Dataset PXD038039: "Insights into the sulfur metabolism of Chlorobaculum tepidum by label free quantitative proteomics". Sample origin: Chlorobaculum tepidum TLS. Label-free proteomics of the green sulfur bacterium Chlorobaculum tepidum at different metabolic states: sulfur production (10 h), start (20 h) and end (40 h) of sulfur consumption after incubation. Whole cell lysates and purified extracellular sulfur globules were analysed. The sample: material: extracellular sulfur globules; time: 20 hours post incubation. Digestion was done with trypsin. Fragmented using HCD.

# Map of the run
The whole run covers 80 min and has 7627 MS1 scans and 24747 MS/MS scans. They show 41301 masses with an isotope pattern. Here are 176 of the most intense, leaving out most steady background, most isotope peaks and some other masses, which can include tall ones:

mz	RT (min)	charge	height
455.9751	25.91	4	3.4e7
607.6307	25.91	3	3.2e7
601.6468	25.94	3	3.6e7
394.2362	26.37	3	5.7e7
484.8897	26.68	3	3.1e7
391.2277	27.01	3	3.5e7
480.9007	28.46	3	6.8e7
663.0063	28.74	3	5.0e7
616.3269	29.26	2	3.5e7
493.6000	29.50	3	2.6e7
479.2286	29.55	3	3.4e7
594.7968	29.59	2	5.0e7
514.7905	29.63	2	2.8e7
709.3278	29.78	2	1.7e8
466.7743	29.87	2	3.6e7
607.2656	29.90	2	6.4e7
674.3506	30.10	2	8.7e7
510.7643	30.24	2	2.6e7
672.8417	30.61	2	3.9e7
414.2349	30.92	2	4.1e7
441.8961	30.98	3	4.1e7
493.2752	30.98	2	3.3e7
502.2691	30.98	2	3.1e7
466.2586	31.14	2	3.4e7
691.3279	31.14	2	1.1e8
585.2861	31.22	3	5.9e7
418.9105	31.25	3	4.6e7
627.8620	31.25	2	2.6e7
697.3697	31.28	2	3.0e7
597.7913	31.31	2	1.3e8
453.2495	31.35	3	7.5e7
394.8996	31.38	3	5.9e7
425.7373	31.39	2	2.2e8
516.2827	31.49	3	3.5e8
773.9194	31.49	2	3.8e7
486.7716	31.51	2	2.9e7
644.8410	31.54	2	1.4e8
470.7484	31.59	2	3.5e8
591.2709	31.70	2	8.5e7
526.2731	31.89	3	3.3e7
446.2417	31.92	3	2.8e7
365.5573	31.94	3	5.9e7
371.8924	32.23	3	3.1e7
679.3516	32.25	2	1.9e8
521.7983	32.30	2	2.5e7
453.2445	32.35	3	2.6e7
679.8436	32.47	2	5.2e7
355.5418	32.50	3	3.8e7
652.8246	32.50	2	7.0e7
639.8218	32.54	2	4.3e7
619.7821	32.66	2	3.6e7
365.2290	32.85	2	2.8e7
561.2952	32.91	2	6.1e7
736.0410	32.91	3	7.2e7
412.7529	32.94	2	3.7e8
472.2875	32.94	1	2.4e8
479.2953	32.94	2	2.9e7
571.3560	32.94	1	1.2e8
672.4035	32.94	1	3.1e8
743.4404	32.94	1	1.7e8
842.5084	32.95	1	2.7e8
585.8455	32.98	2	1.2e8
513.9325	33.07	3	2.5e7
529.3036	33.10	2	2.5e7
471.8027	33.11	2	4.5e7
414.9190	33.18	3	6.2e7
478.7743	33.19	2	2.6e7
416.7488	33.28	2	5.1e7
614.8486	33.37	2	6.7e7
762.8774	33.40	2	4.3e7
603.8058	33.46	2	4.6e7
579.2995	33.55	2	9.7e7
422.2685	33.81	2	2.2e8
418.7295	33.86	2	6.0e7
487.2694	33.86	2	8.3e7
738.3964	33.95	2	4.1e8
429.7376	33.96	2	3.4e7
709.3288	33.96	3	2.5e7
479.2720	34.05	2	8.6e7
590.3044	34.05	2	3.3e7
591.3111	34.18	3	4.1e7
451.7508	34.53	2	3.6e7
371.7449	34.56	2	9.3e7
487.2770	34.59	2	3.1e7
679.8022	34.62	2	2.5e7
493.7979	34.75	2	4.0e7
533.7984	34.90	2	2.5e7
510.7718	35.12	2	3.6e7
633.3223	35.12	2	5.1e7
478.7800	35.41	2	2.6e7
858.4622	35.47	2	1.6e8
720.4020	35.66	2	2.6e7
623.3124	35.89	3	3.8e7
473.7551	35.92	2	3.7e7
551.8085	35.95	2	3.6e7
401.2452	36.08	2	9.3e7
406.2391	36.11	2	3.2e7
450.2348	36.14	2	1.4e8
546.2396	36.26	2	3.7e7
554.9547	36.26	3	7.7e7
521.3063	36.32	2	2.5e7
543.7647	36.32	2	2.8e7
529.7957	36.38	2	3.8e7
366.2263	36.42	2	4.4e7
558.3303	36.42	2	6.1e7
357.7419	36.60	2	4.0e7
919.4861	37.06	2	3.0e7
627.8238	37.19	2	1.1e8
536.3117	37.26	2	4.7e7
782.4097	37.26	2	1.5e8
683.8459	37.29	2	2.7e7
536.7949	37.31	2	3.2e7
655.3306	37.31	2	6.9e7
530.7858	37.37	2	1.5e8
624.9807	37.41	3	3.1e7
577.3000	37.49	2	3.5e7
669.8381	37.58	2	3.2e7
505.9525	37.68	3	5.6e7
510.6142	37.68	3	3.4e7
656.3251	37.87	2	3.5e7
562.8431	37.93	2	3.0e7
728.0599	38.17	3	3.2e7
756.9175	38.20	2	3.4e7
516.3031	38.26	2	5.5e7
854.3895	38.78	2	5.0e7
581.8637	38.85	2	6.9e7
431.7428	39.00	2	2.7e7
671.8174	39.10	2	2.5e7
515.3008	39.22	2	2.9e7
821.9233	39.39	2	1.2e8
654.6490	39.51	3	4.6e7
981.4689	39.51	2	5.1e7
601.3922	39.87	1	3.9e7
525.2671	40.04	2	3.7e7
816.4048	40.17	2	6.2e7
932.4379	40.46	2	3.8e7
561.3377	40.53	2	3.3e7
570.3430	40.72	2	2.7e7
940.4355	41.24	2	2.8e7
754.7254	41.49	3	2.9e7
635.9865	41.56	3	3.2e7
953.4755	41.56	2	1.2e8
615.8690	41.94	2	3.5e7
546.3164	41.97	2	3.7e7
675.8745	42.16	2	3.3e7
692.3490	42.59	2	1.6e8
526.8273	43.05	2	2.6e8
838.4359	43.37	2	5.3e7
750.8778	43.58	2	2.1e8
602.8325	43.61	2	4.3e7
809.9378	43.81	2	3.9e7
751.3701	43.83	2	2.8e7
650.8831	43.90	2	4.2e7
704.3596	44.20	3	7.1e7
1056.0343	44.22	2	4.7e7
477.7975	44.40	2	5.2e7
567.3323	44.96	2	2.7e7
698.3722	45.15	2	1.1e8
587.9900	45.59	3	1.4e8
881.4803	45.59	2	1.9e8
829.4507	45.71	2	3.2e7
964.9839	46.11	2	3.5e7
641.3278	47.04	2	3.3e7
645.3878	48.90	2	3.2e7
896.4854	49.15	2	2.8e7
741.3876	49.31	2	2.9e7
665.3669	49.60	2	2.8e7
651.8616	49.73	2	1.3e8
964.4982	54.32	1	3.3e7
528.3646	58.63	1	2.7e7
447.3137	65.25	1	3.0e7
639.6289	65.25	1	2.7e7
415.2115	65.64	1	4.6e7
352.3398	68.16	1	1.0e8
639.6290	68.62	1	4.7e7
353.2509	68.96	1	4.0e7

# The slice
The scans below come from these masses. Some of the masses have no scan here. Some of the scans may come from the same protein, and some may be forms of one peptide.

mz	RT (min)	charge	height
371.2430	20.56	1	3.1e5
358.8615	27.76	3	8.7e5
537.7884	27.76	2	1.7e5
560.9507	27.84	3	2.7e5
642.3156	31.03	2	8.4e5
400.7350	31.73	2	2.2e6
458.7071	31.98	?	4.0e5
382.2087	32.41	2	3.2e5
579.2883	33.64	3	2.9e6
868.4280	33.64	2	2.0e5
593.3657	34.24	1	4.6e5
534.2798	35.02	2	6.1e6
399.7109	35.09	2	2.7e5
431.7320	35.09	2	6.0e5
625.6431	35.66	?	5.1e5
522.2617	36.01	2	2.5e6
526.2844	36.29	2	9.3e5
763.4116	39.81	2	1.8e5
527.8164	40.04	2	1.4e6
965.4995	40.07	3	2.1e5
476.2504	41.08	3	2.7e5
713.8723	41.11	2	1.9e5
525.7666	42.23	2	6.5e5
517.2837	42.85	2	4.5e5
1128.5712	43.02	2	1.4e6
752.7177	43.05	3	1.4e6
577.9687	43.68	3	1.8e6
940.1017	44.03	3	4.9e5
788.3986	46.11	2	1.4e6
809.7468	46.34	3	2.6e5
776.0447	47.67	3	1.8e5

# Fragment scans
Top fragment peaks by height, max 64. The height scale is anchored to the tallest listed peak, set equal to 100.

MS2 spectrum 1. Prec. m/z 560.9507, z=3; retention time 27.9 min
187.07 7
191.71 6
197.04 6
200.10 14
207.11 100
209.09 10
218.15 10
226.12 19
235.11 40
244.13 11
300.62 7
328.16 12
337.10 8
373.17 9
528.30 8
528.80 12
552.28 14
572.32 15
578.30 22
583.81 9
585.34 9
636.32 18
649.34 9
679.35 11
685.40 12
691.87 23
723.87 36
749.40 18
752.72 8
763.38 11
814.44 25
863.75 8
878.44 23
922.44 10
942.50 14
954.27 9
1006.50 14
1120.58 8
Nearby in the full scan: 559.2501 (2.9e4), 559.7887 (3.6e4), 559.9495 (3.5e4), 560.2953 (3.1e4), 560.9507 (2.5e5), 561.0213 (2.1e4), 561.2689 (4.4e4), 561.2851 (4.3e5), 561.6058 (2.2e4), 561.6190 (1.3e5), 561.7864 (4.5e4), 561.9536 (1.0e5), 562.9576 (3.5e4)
Marked peaks:
218.15 → y2+
578.30 → y6+
649.34 → y7+
763.38 → y8+
1006.50 → y10+
723.87 → y14++
235.11 → b2+
552.28 → b10++
585.34 → y7-CH4SO+
942.50 → y10-CH4SO+
679.35 → y13-H2O++
691.87 → y14-CH4SO++
207.11 → a2+
200.10 → internal AQ
244.13 → internal KD
328.16 → internal AQQ
Putative peptide: AYAQQIKDNAAAM[Oxidation]AAK (0.90)
From: Serine hydroxymethyltransferase (glyA, Q8KC36)

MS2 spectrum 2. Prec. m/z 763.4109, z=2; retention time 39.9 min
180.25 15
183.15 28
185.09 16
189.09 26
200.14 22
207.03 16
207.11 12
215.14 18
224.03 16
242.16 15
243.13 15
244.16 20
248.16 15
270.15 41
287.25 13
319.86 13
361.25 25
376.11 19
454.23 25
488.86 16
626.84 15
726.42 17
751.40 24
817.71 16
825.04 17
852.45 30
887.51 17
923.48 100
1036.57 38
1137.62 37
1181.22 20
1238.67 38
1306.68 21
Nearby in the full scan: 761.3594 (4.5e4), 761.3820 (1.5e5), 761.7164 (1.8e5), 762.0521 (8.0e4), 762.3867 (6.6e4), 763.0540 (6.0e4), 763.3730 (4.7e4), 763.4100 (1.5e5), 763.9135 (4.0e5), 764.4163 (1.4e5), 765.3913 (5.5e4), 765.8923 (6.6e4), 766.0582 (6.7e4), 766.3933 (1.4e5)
Marked peaks:
361.25 → y3+
751.40 → y7+
852.45 → y8+
923.48 → y9+
1036.57 → y10+
1137.62 → y11+
1238.67 → y12+
189.09 → b2+
270.15 → b3-H2O+
215.14 → internal TI
Putative peptide: TSVTTIATGM[Dioxidation]GITLK (0.85)
From: NADH dehydrogenase I, 23 kDa subunit (ndhI, Q8KEB8)

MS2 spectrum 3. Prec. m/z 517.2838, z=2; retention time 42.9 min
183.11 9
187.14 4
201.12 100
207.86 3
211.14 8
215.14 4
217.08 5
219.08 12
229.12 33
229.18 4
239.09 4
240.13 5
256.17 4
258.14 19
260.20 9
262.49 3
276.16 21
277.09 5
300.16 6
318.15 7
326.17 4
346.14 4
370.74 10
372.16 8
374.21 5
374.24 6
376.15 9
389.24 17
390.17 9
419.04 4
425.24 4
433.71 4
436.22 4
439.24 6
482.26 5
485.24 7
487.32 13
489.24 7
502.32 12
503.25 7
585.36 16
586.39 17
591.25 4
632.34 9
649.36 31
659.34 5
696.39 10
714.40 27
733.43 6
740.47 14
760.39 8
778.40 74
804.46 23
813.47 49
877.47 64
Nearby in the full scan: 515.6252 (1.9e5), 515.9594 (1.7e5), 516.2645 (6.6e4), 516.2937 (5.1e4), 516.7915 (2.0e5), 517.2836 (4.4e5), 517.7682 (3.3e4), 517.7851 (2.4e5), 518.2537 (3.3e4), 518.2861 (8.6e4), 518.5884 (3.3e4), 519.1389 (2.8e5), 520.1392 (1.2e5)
Marked peaks:
276.16 → y2+
389.24 → y3+
502.32 → y4+
649.36 → y5+
778.40 → y6+
877.47 → y7+
439.24 → y7++
256.17 → b3+
258.14 → y2-H2O+
585.36 → y5-CH4SO+
632.34 → y5-NH3+
714.40 → y6-CH4SO+
760.39 → y6-H2O+
813.47 → y7-CH4SO+
372.16 → internal EM[Oxidation]L-H2O
374.21 → internal M[Oxidation]LL
376.15 → internal VEM[Oxidation]
390.17 → internal EM[Oxidation]L
489.24 → internal VEM[Oxidation]L
503.25 → internal EM[Oxidation]LL
Putative peptide: GVVEM[Oxidation]LLEK (0.99)
From: Phenylalanine--tRNA ligase beta subunit (pheT, Q8KEF9)

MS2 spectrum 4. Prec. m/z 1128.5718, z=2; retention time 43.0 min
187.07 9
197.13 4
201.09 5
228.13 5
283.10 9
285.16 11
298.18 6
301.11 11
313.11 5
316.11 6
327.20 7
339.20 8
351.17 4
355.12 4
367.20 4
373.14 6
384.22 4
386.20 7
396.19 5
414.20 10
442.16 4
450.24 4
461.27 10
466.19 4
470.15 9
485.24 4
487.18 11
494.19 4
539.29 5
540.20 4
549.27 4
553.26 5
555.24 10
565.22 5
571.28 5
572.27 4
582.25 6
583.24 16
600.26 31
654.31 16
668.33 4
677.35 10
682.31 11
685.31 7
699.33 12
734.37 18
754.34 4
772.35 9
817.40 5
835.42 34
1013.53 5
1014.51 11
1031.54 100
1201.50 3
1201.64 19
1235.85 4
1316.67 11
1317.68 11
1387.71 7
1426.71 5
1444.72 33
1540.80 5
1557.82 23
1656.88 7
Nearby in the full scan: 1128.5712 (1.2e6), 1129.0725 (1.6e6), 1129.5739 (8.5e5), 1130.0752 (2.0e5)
Marked peaks:
461.27 → y4+
677.35 → y6+
734.37 → y7+
835.42 → y8+
1031.54 → y10+
1201.64 → y12+
1316.67 → y13+
1387.71 → y14+
1444.72 → y15+
1557.82 → y16+
1656.88 → y17+
187.07 → b2+
316.11 → b3+
373.14 → b4+
487.18 → b5+
600.26 → b6+
699.33 → b7+
817.40 → y8-H2O+
1013.53 → y10-H2O+
1014.51 → y10-NH3+
1426.71 → y15-H2O+
1540.80 → y16-NH3+
355.12 → b4-H2O+
470.15 → b5-NH3+
582.25 → b6-H2O+
583.24 → b6-NH3+
682.31 → b7-NH3+
572.27 → a6+
197.13 → internal PV
201.09 → internal AE
228.13 → internal NL
283.10 → internal EGN-H2O
285.16 → internal GNL
298.18 → internal PVT
301.11 → internal EGN
327.20 → internal NLV
384.22 → internal GNLV
414.20 → internal EGNL
571.28 → internal PVTGSE
1317.68 → y13+ isotope
Putative peptide: DAEGNLVIGADGLPVTGSENSIK (0.99)
From: Vitamin B12-dependent ribonucleotide reductase (CT0578, Q8KEV4)

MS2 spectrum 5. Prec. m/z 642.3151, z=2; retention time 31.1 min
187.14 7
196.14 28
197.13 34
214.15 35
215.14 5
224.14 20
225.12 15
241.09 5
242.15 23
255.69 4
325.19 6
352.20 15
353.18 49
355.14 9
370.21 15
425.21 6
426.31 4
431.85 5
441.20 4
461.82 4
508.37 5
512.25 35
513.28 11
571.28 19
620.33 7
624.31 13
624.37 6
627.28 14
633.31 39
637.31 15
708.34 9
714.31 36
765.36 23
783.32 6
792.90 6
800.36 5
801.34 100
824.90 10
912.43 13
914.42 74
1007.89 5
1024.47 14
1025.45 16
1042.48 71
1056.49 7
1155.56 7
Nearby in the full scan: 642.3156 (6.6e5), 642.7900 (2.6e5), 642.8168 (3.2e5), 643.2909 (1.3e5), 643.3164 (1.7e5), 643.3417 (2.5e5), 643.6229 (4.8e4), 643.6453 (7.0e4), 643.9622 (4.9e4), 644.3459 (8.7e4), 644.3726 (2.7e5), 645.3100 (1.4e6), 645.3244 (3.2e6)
Marked peaks:
425.21 → y3+
512.25 → y4+
627.28 → y5+
714.31 → y6+
801.34 → y7+
914.42 → y8+
1042.48 → y9+
1155.56 → y10+
242.15 → b2+
370.21 → b3+
783.32 → y7-H2O+
1024.47 → y9-H2O+
1025.45 → y9-NH3+
224.14 → b2-H2O+
225.12 → b2-NH3+
352.20 → b3-H2O+
353.18 → b3-NH3+
214.15 → a2+
633.31 → precursor-H2O++
Putative peptide: QLQLSSDSSYR (0.99)
From: Phenylalanine--tRNA ligase beta subunit (pheT, Q8KEF9)

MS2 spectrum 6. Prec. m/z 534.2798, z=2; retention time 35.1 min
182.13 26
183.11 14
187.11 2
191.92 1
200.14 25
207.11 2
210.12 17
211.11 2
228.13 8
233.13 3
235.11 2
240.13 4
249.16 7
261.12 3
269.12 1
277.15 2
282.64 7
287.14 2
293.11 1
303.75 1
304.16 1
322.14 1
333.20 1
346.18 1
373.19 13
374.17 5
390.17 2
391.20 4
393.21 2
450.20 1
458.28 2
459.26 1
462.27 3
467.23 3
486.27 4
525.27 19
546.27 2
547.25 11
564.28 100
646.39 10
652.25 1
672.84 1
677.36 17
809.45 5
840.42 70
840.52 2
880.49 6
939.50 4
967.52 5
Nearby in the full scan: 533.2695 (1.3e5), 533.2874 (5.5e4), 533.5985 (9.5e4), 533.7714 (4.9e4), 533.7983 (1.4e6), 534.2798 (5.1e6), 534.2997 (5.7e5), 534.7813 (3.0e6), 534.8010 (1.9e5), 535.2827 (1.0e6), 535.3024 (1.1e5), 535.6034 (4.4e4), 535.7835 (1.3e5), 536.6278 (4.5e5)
Marked peaks:
304.16 → y2+
467.23 → y3+
564.28 → y4+
282.64 → y4++
677.36 → y5+
840.42 → y6+
939.50 → y7+
228.13 → b2+
391.20 → b3+
287.14 → y2-NH3+
450.20 → y3-NH3+
546.27 → y4-H2O+
547.25 → y4-NH3+
210.12 → b2-H2O+
211.11 → b2-NH3+
373.19 → b3-H2O+
374.17 → b3-NH3+
486.27 → b4-H2O+
200.14 → a2+
525.27 → precursor-H2O++
233.13 → internal PY-CO
249.16 → internal YI-CO
261.12 → internal PY
277.15 → internal YI
293.11 → internal YE
390.17 → internal PYE
Putative peptide: QVYIPYER (0.99)
From: Transcription termination/antitermination protein NusG (nusG, Q8KG20)
Probably co-isolated: VSAYIASISR, charge 2, m/z 533.80; its peaks: b2+ 187.11, y4+ 462.27, y6+ 646.39, y7+ 809.45, y8+ 880.49, y9+ 967.52

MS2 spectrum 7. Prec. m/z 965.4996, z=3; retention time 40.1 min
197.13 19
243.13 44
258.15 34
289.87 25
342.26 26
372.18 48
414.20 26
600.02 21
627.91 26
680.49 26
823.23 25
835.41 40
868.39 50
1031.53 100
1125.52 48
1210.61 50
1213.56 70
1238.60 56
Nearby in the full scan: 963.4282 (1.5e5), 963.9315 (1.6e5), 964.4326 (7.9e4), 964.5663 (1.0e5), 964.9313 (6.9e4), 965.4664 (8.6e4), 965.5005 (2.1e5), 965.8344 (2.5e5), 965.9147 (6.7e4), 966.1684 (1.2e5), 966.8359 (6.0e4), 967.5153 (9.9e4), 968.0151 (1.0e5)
Relative to scan 4, this peptide measures about 638.35 Da heavier. Recurring here: that scan's y8+ and y10+. Shifted by that mass: scan 4's b5+ to 1125.52 (b11+ here), b6+ to 1238.60 (b12+ here).
Marked peaks:
835.41 → y8+
1031.53 → y10+
258.15 → b3+
1125.52 → b11+
1238.60 → b12+
1210.61 → a12+
414.20 → internal EGNL
Putative peptide: TGVPQRDAEGNLVIGADGLPVTGSENSIK (0.60)
From: Vitamin B12-dependent ribonucleotide reductase (CT0578, Q8KEV4), if the peptide is right

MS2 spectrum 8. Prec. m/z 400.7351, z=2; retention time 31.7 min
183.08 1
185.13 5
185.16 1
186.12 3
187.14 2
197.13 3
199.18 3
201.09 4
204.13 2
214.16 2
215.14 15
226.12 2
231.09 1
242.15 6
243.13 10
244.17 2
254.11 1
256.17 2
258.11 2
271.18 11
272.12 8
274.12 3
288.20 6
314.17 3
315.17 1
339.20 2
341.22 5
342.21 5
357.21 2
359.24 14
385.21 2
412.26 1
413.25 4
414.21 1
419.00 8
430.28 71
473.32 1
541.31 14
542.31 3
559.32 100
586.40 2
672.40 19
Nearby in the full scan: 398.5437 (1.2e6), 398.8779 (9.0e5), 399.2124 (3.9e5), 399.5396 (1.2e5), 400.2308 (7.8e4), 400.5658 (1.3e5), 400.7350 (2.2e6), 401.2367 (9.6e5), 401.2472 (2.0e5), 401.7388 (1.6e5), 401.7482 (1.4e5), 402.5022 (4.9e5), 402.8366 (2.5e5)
Marked peaks:
288.20 → y2+
359.24 → y3+
430.28 → y4+
559.32 → y5+
672.40 → y6+
242.15 → b3+
271.18 → y2-NH3+
342.21 → y3-NH3+
412.26 → y4-H2O+
413.25 → y4-NH3+
541.31 → y5-H2O+
214.16 → a3+
183.08 → internal EA-H2O
185.13 → internal AI
201.09 → internal EA
215.14 → internal IE-CO
243.13 → internal IE
254.11 → internal EAA-H2O
256.17 → internal AAI
272.12 → internal EAA
314.17 → internal AIE
385.21 → internal AIEA
Putative peptide: GAIEAAIR (0.99)
From: Aspartyl/glutamyl-tRNA(Asn/Gln) amidotransferase subunit B (gatB, Q8KAE8)

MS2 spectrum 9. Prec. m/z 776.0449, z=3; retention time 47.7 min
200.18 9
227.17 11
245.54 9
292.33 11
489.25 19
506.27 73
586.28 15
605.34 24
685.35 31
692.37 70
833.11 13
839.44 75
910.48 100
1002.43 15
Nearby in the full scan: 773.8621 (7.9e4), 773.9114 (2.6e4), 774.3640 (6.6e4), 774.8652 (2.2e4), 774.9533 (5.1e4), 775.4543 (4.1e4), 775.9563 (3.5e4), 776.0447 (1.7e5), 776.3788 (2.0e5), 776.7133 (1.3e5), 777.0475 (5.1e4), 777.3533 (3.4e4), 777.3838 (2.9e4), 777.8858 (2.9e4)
Marked peaks:
506.27 → y4+
605.34 → y5+
692.37 → y6+
839.44 → y7+
910.48 → y8+
586.28 → b6+
685.35 → b7+
1002.43 → b10+
489.25 → y4-NH3+
Putative peptide: AVSQEAVSDDVDSIAFSVPSFR (0.90)
From: Phenylalanine--tRNA ligase beta subunit (pheT, Q8KEF9)

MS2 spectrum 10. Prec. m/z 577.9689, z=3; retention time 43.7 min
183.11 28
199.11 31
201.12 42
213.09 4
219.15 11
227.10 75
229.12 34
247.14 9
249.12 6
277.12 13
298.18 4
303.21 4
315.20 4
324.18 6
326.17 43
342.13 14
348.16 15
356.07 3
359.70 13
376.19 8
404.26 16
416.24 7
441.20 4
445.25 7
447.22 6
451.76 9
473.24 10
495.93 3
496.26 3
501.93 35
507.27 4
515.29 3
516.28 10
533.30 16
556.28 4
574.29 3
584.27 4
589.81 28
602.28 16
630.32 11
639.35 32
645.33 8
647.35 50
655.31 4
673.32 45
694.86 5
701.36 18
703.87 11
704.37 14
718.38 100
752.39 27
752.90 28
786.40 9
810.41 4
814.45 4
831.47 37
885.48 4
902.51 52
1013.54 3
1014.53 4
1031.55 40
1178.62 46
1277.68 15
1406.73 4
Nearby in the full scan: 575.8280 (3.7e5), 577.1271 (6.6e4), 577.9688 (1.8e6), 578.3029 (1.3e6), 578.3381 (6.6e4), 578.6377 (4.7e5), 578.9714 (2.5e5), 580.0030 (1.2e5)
Marked peaks:
303.21 → y2+
404.26 → y3+
533.30 → y4+
647.35 → y5+
324.18 → y5++
718.38 → y6+
359.70 → y6++
831.47 → y7+
416.24 → y7++
902.51 → y8+
451.76 → y8++
1031.55 → y9+
516.28 → y9++
1178.62 → y10+
589.81 → y10++
1277.68 → y11+
639.35 → y11++
1406.73 → y12+
703.87 → y12++
752.39 → y13++
501.93 → y13+++
229.12 → b2+
326.17 → b3+
515.29 → y4-H2O+
630.32 → y5-NH3+
814.45 → y7-NH3+
885.48 → y8-NH3+
1013.54 → y9-H2O+
507.27 → y9-H2O++
694.86 → y12-H2O++
201.12 → a2+
298.18 → a3+
199.11 → internal PE-CO
213.09 → internal DP
219.15 → internal VF-CO
227.10 → internal PE
247.14 → internal VF
249.12 → internal FE-CO
277.12 → internal FE
342.13 → internal DPE
348.16 → internal FEA
376.19 → internal EVF
441.20 → internal DPEV
447.22 → internal VFEA
473.24 → internal PEVF
602.28 → internal PEVFE
673.32 → internal PEVFEA
704.37 → y12++ isotope
752.90 → y13++ isotope
Putative peptide: LDPEVFEAIANETKR (0.99)
From: Serine hydroxymethyltransferase (glyA, Q8KC36)

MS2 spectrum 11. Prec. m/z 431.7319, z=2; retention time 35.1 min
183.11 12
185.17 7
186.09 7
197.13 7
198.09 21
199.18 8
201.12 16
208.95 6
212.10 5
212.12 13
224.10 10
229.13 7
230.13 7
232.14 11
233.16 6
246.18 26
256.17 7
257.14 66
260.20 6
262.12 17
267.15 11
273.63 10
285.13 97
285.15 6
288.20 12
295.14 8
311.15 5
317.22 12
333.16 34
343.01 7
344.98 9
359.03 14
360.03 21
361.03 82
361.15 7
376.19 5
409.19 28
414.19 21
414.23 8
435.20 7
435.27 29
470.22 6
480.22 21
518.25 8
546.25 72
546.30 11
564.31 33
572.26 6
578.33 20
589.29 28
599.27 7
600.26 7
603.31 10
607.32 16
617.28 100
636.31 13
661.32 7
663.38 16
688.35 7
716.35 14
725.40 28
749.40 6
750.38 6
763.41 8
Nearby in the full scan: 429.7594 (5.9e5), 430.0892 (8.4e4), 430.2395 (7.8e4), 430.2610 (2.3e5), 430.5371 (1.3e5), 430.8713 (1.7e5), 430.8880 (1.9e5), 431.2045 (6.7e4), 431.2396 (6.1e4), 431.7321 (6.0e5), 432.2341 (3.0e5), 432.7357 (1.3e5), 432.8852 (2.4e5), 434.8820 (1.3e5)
Marked peaks:
246.18 → y2+
317.22 → y3+
578.33 → y5+
725.40 → y6+
285.13 → b2+
546.25 → b4+
273.63 → b4++
617.28 → b5+
716.35 → b6+
414.23 → y4-NH3+
414.19 → b3-H2O+
599.27 → b5-H2O+
600.26 → b5-NH3+
257.14 → a2+
518.25 → a4+
589.29 → a5+
688.35 → a6+
186.09 → internal NA
262.12 → internal FN
267.15 → internal FF-CO
285.15 → internal NAV
295.14 → internal FF
333.16 → internal FNA
409.19 → internal FFN
480.22 → internal FFNA
Putative peptide: HFFNAVK (0.98)
From: NADH dehydrogenase I, 23 kDa subunit (ndhI, Q8KEB8)

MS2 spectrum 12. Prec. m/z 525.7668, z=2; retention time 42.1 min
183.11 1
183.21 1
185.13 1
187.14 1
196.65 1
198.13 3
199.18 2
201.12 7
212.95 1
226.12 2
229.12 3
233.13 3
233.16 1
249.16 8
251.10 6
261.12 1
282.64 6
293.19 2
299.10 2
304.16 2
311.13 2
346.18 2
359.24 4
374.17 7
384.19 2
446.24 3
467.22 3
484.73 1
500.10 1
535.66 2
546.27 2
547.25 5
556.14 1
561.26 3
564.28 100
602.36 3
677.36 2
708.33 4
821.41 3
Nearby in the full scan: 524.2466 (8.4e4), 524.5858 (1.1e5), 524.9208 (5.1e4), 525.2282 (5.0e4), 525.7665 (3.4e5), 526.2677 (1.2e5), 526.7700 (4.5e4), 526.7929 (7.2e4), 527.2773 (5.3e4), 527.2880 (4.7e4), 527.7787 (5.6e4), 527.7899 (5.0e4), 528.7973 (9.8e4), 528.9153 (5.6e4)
Compared with scan 6, this peptide measures about 17.03 Da lighter. Recurring here: scan 6's y2+, y3+, y4+, y4++ and y5+. Shifted by that mass: scan 6's b3+ to 374.17.
Marked peaks:
304.16 → y2+
467.22 → y3+
564.28 → y4+
282.64 → y4++
677.36 → y5+
374.17 → b3+
546.27 → y4-H2O+
547.25 → y4-NH3+
183.11 → a2+
346.18 → a3+
233.13 → internal PY-CO
261.12 → internal PY
Putative peptide: [Gln->pyro-Glu]-QVYIPYER (0.99)
From: Transcription termination/antitermination protein NusG (nusG, Q8KG20)

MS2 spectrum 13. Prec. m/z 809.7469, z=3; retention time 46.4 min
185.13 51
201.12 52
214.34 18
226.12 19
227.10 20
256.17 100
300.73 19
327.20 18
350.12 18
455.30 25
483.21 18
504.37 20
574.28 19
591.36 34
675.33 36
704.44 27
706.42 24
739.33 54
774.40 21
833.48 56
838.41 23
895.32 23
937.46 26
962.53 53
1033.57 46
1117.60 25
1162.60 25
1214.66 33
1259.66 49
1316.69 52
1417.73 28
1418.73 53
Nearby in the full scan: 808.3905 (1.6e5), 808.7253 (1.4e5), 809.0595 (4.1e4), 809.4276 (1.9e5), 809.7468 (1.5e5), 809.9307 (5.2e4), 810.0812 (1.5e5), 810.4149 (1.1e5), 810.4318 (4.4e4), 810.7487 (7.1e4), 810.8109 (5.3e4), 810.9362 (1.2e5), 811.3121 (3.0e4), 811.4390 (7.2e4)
Marked peaks:
739.33 → y7+
838.41 → y8+
937.46 → y18++
185.13 → b2+
256.17 → b3+
201.12 → y2-NH3+
574.28 → y6-CH4SO+
675.33 → y7-CH4SO+
774.40 → y8-CH4SO+
Putative peptide: ALAIAGGIAAIM[Oxidation]TGQAYVTSADM[Oxidation]AK (0.60)
From: Vitamin B12-dependent ribonucleotide reductase (CT0578, Q8KEV4), if the peptide is right
Probably co-isolated: TVTGPEAEELVLGFR, charge 2, m/z 809.43; its peaks: y5+ 591.36, y6+ 704.44, y7+ 833.48, y8+ 962.53, y9+ 1033.57, y10+ 1162.60, y11+ 1259.66, y12+ 1316.69, y13+ 1417.73

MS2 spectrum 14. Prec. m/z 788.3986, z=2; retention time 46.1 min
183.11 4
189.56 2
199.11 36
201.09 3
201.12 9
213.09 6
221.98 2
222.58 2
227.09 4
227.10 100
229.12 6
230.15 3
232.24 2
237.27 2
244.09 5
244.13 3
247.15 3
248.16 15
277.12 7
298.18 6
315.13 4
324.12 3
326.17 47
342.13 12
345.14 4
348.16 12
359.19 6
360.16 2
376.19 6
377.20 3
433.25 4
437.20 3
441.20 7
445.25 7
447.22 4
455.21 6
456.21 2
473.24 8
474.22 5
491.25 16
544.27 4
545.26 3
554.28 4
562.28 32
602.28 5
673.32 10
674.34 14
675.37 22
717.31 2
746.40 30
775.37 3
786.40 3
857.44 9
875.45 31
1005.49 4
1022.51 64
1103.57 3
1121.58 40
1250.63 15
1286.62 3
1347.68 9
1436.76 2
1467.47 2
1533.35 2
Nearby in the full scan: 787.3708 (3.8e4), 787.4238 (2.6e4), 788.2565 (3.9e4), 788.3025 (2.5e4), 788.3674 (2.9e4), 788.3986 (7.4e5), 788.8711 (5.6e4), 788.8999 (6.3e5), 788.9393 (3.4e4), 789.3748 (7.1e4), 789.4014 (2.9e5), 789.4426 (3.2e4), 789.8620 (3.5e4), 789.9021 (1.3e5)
Relative to scan 10, this peptide measures about 156.10 Da lighter. The peaks in common include that scan's b2+ and b3+. Moved by the same mass: scan 10's y3+ to 248.16 (y2+ here), y4+ to 377.20 (y3+ here), y5+ to 491.25 (y4+ here), y6+ to 562.28 (y5+ here), y7+ to 675.37 (y6+ here).
Marked peaks:
248.16 → y2+
377.20 → y3+
491.25 → y4+
562.28 → y5+
675.37 → y6+
746.40 → y7+
875.45 → y8+
1022.51 → y9+
1121.58 → y10+
1250.63 → y11+
1347.68 → y12+
674.34 → y12++
229.12 → b2+
326.17 → b3+
455.21 → b4+
554.28 → b5+
230.15 → y2-H2O+
359.19 → y3-H2O+
473.24 → y4-H2O+
474.22 → y4-NH3+
544.27 → y5-H2O+
545.26 → y5-NH3+
857.44 → y8-H2O+
1005.49 → y9-NH3+
1103.57 → y10-H2O+
437.20 → b4-H2O+
201.12 → a2+
298.18 → a3+
199.11 → internal PE-CO
201.09 → internal EA
213.09 → internal DP
227.10 → internal PE
244.09 → internal NE
247.15 → internal VF
277.12 → internal FE
315.13 → internal ANE
324.12 → internal DPE-H2O
342.13 → internal DPE
345.14 → internal NET
348.16 → internal FEA
376.19 → internal EVF
441.20 → internal DPEV
447.22 → internal VFEA
602.28 → internal PEVFE
673.32 → internal PEVFEA
Putative peptide: LDPEVFEAIANETK (0.99)
From: Serine hydroxymethyltransferase (glyA, Q8KC36)

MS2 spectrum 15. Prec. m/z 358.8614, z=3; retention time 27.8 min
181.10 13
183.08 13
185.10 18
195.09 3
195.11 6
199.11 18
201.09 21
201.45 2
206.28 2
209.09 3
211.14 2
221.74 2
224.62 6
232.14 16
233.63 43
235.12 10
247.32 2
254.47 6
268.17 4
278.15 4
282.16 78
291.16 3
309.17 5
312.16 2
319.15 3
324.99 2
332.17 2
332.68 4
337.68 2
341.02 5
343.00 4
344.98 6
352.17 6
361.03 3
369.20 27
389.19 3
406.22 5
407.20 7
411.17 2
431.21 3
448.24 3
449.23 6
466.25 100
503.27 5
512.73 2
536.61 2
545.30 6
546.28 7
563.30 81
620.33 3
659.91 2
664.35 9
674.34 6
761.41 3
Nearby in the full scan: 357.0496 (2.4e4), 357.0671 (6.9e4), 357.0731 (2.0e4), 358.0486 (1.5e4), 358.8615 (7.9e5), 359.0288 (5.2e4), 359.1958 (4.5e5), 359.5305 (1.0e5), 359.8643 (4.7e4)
Marked peaks:
232.14 → y2+
369.20 → y3+
185.10 → y3++
466.25 → y4+
233.63 → y4++
563.30 → y5+
282.16 → y5++
664.35 → y6+
332.68 → y6++
761.41 → y7+
254.47 → y7+++
201.09 → b2+
352.17 → y3-NH3+
448.24 → y4-H2O+
449.23 → y4-NH3+
546.28 → y5-NH3+
183.08 → b2-H2O+
181.10 → internal PT-H2O
195.09 → internal HG
195.11 → internal PP
199.11 → internal PT
211.14 → internal IP
235.12 → internal PH
332.17 → internal PPH
389.19 → internal PPHG
Putative peptide: EAIPTPPHGR (0.99)
From: NADH dehydrogenase I, 23 kDa subunit (ndhI, Q8KEB8)

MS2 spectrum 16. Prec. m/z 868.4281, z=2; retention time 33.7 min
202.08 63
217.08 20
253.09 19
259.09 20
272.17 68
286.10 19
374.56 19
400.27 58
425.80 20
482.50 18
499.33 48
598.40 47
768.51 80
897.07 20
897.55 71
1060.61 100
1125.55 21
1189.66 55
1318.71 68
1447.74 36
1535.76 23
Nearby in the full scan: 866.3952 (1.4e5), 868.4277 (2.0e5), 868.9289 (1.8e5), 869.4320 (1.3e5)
Marked peaks:
272.17 → y2+
400.27 → y3+
499.33 → y4+
598.40 → y5+
768.51 → y7+
897.55 → y8+
1060.61 → y9+
1189.66 → y10+
1318.71 → y11+
1447.74 → y12+
202.08 → b2+
217.08 → internal SE
259.09 → internal EE
Putative peptide: NSSEEEYEGLVVKPR (0.99)
From: Vitamin B12-dependent ribonucleotide reductase (CT0578, Q8KEV4)

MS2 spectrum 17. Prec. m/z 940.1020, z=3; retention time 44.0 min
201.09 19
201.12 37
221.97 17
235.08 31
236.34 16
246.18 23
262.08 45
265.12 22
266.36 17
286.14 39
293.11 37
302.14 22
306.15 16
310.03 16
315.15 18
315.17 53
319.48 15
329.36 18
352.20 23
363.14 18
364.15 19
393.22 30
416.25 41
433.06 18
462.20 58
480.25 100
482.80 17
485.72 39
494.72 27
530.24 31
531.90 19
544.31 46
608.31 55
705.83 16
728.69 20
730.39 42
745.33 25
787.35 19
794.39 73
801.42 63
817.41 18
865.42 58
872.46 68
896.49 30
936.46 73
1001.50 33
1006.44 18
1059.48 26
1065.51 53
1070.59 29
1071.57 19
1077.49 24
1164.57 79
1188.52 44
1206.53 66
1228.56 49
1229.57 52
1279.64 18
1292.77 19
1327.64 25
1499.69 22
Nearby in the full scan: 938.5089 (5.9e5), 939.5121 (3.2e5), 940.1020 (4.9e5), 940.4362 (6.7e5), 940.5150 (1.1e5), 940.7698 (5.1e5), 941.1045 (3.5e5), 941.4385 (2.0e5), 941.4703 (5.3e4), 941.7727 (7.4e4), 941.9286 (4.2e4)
Marked peaks:
246.18 → y2+
393.22 → y3+
480.25 → y4+
608.31 → y5+
794.39 → y6+
865.42 → y7+
936.46 → y8+
1065.51 → y9+
1228.56 → y10+
1327.64 → y11+
1499.69 → y13+
201.12 → b2+
315.17 → b3+
462.20 → b4+
1077.49 → b11+
1206.53 → b12+
416.25 → y4-CH4SO+
544.31 → y5-CH4SO+
730.39 → y6-CH4SO+
801.42 → y7-CH4SO+
872.46 → y8-CH4SO+
1001.50 → y9-CH4SO+
1164.57 → y10-CH4SO+
1059.48 → b11-H2O+
1188.52 → b12-H2O+
201.09 → internal AE
235.08 → internal SM[Oxidation]
262.08 → internal NM[Oxidation]
265.12 → internal YE-CO
286.14 → internal IGD
293.11 → internal YE
302.14 → internal TAE
315.15 → internal WQ
363.14 → internal QSM[Oxidation]
364.15 → internal YEA
1229.57 → y10+ isotope
Putative peptide: TVNM[Oxidation]PSSATTAEIGDVYEAAWQSM[Oxidation]VK (0.99)
From: Vitamin B12-dependent ribonucleotide reductase (CT0578, Q8KEV4)

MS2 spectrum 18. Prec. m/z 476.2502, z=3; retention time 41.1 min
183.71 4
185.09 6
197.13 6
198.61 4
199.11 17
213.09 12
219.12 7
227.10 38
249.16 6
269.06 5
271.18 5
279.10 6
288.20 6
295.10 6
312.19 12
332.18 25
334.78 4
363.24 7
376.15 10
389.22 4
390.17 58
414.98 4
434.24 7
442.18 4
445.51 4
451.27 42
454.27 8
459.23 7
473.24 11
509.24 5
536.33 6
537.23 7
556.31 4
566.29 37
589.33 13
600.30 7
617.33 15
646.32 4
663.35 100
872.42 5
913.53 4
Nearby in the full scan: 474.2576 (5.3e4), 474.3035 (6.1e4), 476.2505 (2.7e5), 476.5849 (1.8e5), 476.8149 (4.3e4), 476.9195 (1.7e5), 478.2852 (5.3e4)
Marked peaks:
288.20 → y2+
451.27 → y3+
566.29 → y4+
663.35 → y5+
332.18 → y5++
454.27 → b4+
617.33 → b5+
271.18 → y2-NH3+
434.24 → y3-NH3+
646.32 → y5-NH3+
600.30 → b5-NH3+
589.33 → a5+
185.09 → internal PD-CO
197.13 → internal VP
199.11 → internal PE-CO
213.09 → internal PD
227.10 → internal PE
279.10 → internal DY
376.15 → internal PDY
390.17 → internal PEY
537.23 → internal PEYF
Putative peptide: KVPEYFPDYLR (0.99)
From: Phenylalanine--tRNA ligase beta subunit (pheT, Q8KEF9)

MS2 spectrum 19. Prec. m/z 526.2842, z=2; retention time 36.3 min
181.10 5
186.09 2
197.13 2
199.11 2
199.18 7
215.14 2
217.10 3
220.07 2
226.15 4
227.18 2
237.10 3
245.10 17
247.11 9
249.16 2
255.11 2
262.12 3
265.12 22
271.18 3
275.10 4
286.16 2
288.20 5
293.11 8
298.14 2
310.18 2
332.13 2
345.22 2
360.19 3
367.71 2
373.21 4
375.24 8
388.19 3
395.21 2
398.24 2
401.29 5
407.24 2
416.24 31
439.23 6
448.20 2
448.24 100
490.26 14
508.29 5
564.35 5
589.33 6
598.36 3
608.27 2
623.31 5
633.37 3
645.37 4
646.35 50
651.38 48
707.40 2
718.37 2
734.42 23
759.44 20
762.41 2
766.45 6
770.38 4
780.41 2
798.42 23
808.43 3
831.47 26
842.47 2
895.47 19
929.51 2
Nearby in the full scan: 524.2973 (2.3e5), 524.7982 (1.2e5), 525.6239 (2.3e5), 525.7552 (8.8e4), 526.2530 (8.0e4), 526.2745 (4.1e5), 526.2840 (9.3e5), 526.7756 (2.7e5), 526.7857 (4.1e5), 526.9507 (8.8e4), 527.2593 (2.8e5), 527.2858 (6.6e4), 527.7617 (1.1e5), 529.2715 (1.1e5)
Marked peaks:
288.20 → y2+
401.29 → y3+
564.35 → y4+
651.38 → y5+
798.42 → y6+
895.47 → y7+
448.24 → y7++
271.18 → y2-NH3+
633.37 → y5-H2O+
734.42 → y6-CH4SO+
780.41 → y6-H2O+
831.47 → y7-CH4SO+
416.24 → y7-CH4SO++
439.23 → y7-H2O++
226.15 → a3+
332.13 → internal PM[Oxidation]S
608.27 → internal PM[Oxidation]SYI
Putative peptide: GVPM[Oxidation]SYILR (0.99)
From: Vitamin B12-dependent ribonucleotide reductase (CT0578, Q8KEV4)
Probably co-isolated: IIFNASYPAPKPEK, charge 3, m/z 525.62; its peaks: b2+ 227.18, y3+ 373.21, y5+ 598.36, b6+ 646.35, y7+ 766.45, y8+ 929.51

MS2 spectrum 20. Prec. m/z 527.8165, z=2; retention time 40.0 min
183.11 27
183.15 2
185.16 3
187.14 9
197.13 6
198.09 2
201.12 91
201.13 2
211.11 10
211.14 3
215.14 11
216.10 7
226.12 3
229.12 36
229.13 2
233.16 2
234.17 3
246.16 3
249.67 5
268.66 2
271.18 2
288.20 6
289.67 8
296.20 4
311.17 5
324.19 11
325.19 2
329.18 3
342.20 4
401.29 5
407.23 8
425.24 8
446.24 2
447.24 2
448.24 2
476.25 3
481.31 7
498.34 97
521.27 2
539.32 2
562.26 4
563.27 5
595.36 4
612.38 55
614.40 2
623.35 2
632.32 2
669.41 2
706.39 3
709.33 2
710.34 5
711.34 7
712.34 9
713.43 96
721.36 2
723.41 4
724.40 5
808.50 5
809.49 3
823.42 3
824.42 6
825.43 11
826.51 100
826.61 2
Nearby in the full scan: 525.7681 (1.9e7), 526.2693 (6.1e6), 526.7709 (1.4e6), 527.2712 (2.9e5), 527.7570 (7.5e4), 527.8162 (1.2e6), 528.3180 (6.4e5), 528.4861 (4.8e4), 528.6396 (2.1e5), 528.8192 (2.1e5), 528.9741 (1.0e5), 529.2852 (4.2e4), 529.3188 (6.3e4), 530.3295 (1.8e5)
Marked peaks:
288.20 → y2+
401.29 → y3+
498.34 → y4+
249.67 → y4++
612.38 → y5+
713.43 → y6+
826.51 → y7+
229.12 → b2+
342.20 → b3+
271.18 → y2-NH3+
481.31 → y4-NH3+
595.36 → y5-NH3+
808.50 → y7-H2O+
809.49 → y7-NH3+
211.11 → b2-H2O+
324.19 → b3-H2O+
425.24 → b4-H2O+
201.12 → a2+
183.15 → internal PL-CO
187.14 → internal LT-CO
197.13 → internal LT-H2O
198.09 → internal TN-H2O
211.14 → internal PL
215.14 → internal LT
216.10 → internal TN
311.17 → internal LTN-H2O
325.19 → internal NPL
329.18 → internal LTN
Putative peptide: EVLTNPLIR (0.99)
From: Phenylalanine--tRNA ligase beta subunit (pheT, Q8KEF9)

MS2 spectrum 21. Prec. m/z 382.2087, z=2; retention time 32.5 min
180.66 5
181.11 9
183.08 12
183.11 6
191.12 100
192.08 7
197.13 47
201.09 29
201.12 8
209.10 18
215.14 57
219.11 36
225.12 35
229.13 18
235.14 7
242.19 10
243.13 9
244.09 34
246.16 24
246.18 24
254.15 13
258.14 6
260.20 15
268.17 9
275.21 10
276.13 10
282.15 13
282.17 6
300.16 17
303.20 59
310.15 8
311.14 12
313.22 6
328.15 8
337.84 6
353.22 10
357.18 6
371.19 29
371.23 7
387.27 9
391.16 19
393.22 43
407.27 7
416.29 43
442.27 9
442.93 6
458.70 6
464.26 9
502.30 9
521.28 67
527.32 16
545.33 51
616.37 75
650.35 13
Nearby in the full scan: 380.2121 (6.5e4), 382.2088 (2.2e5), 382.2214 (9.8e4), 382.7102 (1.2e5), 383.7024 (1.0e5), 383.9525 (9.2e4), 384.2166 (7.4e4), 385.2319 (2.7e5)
Marked peaks:
246.16 → y2+
393.22 → y3+
464.26 → y4+
521.28 → y5+
243.13 → b2+
300.16 → b3+
371.19 → b4+
229.13 → y2-NH3+
225.12 → b2-H2O+
282.15 → b3-H2O+
215.14 → a2+
276.13 → internal GAF
Putative peptide: ELGAFAR (0.95)
From: Vitamin B12-dependent ribonucleotide reductase (CT0578, Q8KEV4)

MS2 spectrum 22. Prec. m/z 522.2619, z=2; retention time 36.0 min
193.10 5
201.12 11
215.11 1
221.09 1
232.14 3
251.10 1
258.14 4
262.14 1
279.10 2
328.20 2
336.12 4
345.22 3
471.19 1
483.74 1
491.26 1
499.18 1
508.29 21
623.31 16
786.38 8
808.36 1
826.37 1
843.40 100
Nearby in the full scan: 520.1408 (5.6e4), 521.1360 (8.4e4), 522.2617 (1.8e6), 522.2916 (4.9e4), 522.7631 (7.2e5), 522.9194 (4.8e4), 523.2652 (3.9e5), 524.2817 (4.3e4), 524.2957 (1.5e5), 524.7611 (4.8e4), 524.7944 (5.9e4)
Marked peaks:
232.14 → y2+
345.22 → y3+
508.29 → y4+
623.31 → y5+
786.38 → y6+
843.40 → y7+
201.12 → b2+
258.14 → b3+
215.11 → y2-NH3+
328.20 → y3-NH3+
491.26 → y4-NH3+
826.37 → y7-NH3+
193.10 → internal GY-CO
221.09 → internal GY
251.10 → internal YD-CO
279.10 → internal YD
336.12 → internal GYD
499.18 → internal GYDY
Putative peptide: SIGYDYLGR (0.99)
From: Vitamin B12-dependent ribonucleotide reductase (CT0578, Q8KEV4)

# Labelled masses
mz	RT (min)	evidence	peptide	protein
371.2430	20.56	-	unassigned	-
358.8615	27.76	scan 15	EAIPTPPHGR	ndhI
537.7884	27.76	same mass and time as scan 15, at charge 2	EAIPTPPHGR	ndhI
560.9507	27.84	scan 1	AYAQQIKDNAAAM[Oxidation]AAK	glyA
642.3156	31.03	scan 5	QLQLSSDSSYR	pheT
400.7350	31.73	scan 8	GAIEAAIR	gatB
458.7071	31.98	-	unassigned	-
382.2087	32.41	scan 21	ELGAFAR	Vitamin B12-dependent ribonucleotide reductase (Q8KEV4)
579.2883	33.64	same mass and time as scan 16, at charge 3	NSSEEEYEGLVVKPR	Vitamin B12-dependent ribonucleotide reductase (Q8KEV4)
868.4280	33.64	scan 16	NSSEEEYEGLVVKPR	Vitamin B12-dependent ribonucleotide reductase (Q8KEV4)
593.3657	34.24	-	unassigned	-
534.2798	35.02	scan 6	QVYIPYER	nusG
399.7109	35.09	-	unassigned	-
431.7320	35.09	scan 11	HFFNAVK	ndhI
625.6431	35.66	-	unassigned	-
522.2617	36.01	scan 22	SIGYDYLGR	Vitamin B12-dependent ribonucleotide reductase (Q8KEV4)
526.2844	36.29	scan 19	GVPM[Oxidation]SYILR	Vitamin B12-dependent ribonucleotide reductase (Q8KEV4)
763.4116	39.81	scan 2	TSVTTIATGM[Dioxidation]GITLK	ndhI
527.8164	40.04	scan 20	EVLTNPLIR	pheT
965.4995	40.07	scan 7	TGVPQRDAEGNLVIGADGLPVTGSENSIK (uncertain)	Vitamin B12-dependent ribonucleotide reductase (Q8KEV4), if the peptide is right
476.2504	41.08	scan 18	KVPEYFPDYLR	pheT
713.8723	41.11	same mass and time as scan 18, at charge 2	KVPEYFPDYLR	pheT
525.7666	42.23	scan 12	[Gln->pyro-Glu]-QVYIPYER	nusG
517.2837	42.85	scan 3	GVVEM[Oxidation]LLEK	pheT
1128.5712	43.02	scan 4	DAEGNLVIGADGLPVTGSENSIK	Vitamin B12-dependent ribonucleotide reductase (Q8KEV4)
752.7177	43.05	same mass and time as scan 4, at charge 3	DAEGNLVIGADGLPVTGSENSIK	Vitamin B12-dependent ribonucleotide reductase (Q8KEV4)
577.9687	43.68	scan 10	LDPEVFEAIANETKR	glyA
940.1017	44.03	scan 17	TVNM[Oxidation]PSSATTAEIGDVYEAAWQSM[Oxidation]VK	Vitamin B12-dependent ribonucleotide reductase (Q8KEV4)
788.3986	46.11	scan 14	LDPEVFEAIANETK	glyA
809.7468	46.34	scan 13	ALAIAGGIAAIM[Oxidation]TGQAYVTSADM[Oxidation]AK (uncertain)	Vitamin B12-dependent ribonucleotide reductase (Q8KEV4), if the peptide is right
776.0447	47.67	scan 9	AVSQEAVSDDVDSIAFSVPSFR	pheT

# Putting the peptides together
- Scans 1, 10 and 14: 3 peptides of Serine hydroxymethyltransferase (glyA, Q8KC36). These scans cover residues 9-23 and 301-316 of its 440 residues.
- Scans 2, 11 and 15: 3 peptides of NADH dehydrogenase I, 23 kDa subunit (ndhI, Q8KEB8). These scans cover residues 10-31 and 58-67 of its 216 residues.
- Scans 3, 5, 9, 18 and 20: 5 peptides of Phenylalanine--tRNA ligase beta subunit (pheT, Q8KEF9). These scans cover residues 349-359, 435-456, 493-503, 513-521 and 628-636 of its 810 residues.
- Scans 4, 16, 17, 19, 21 and 22: 6 peptides of Vitamin B12-dependent ribonucleotide reductase (CT0578, Q8KEV4). These scans cover residues 44-66, 308-316, 546-552, 573-587, 835-860 and 1023-1031 of its 1129 residues. Scans 7 and 13 may belong here too.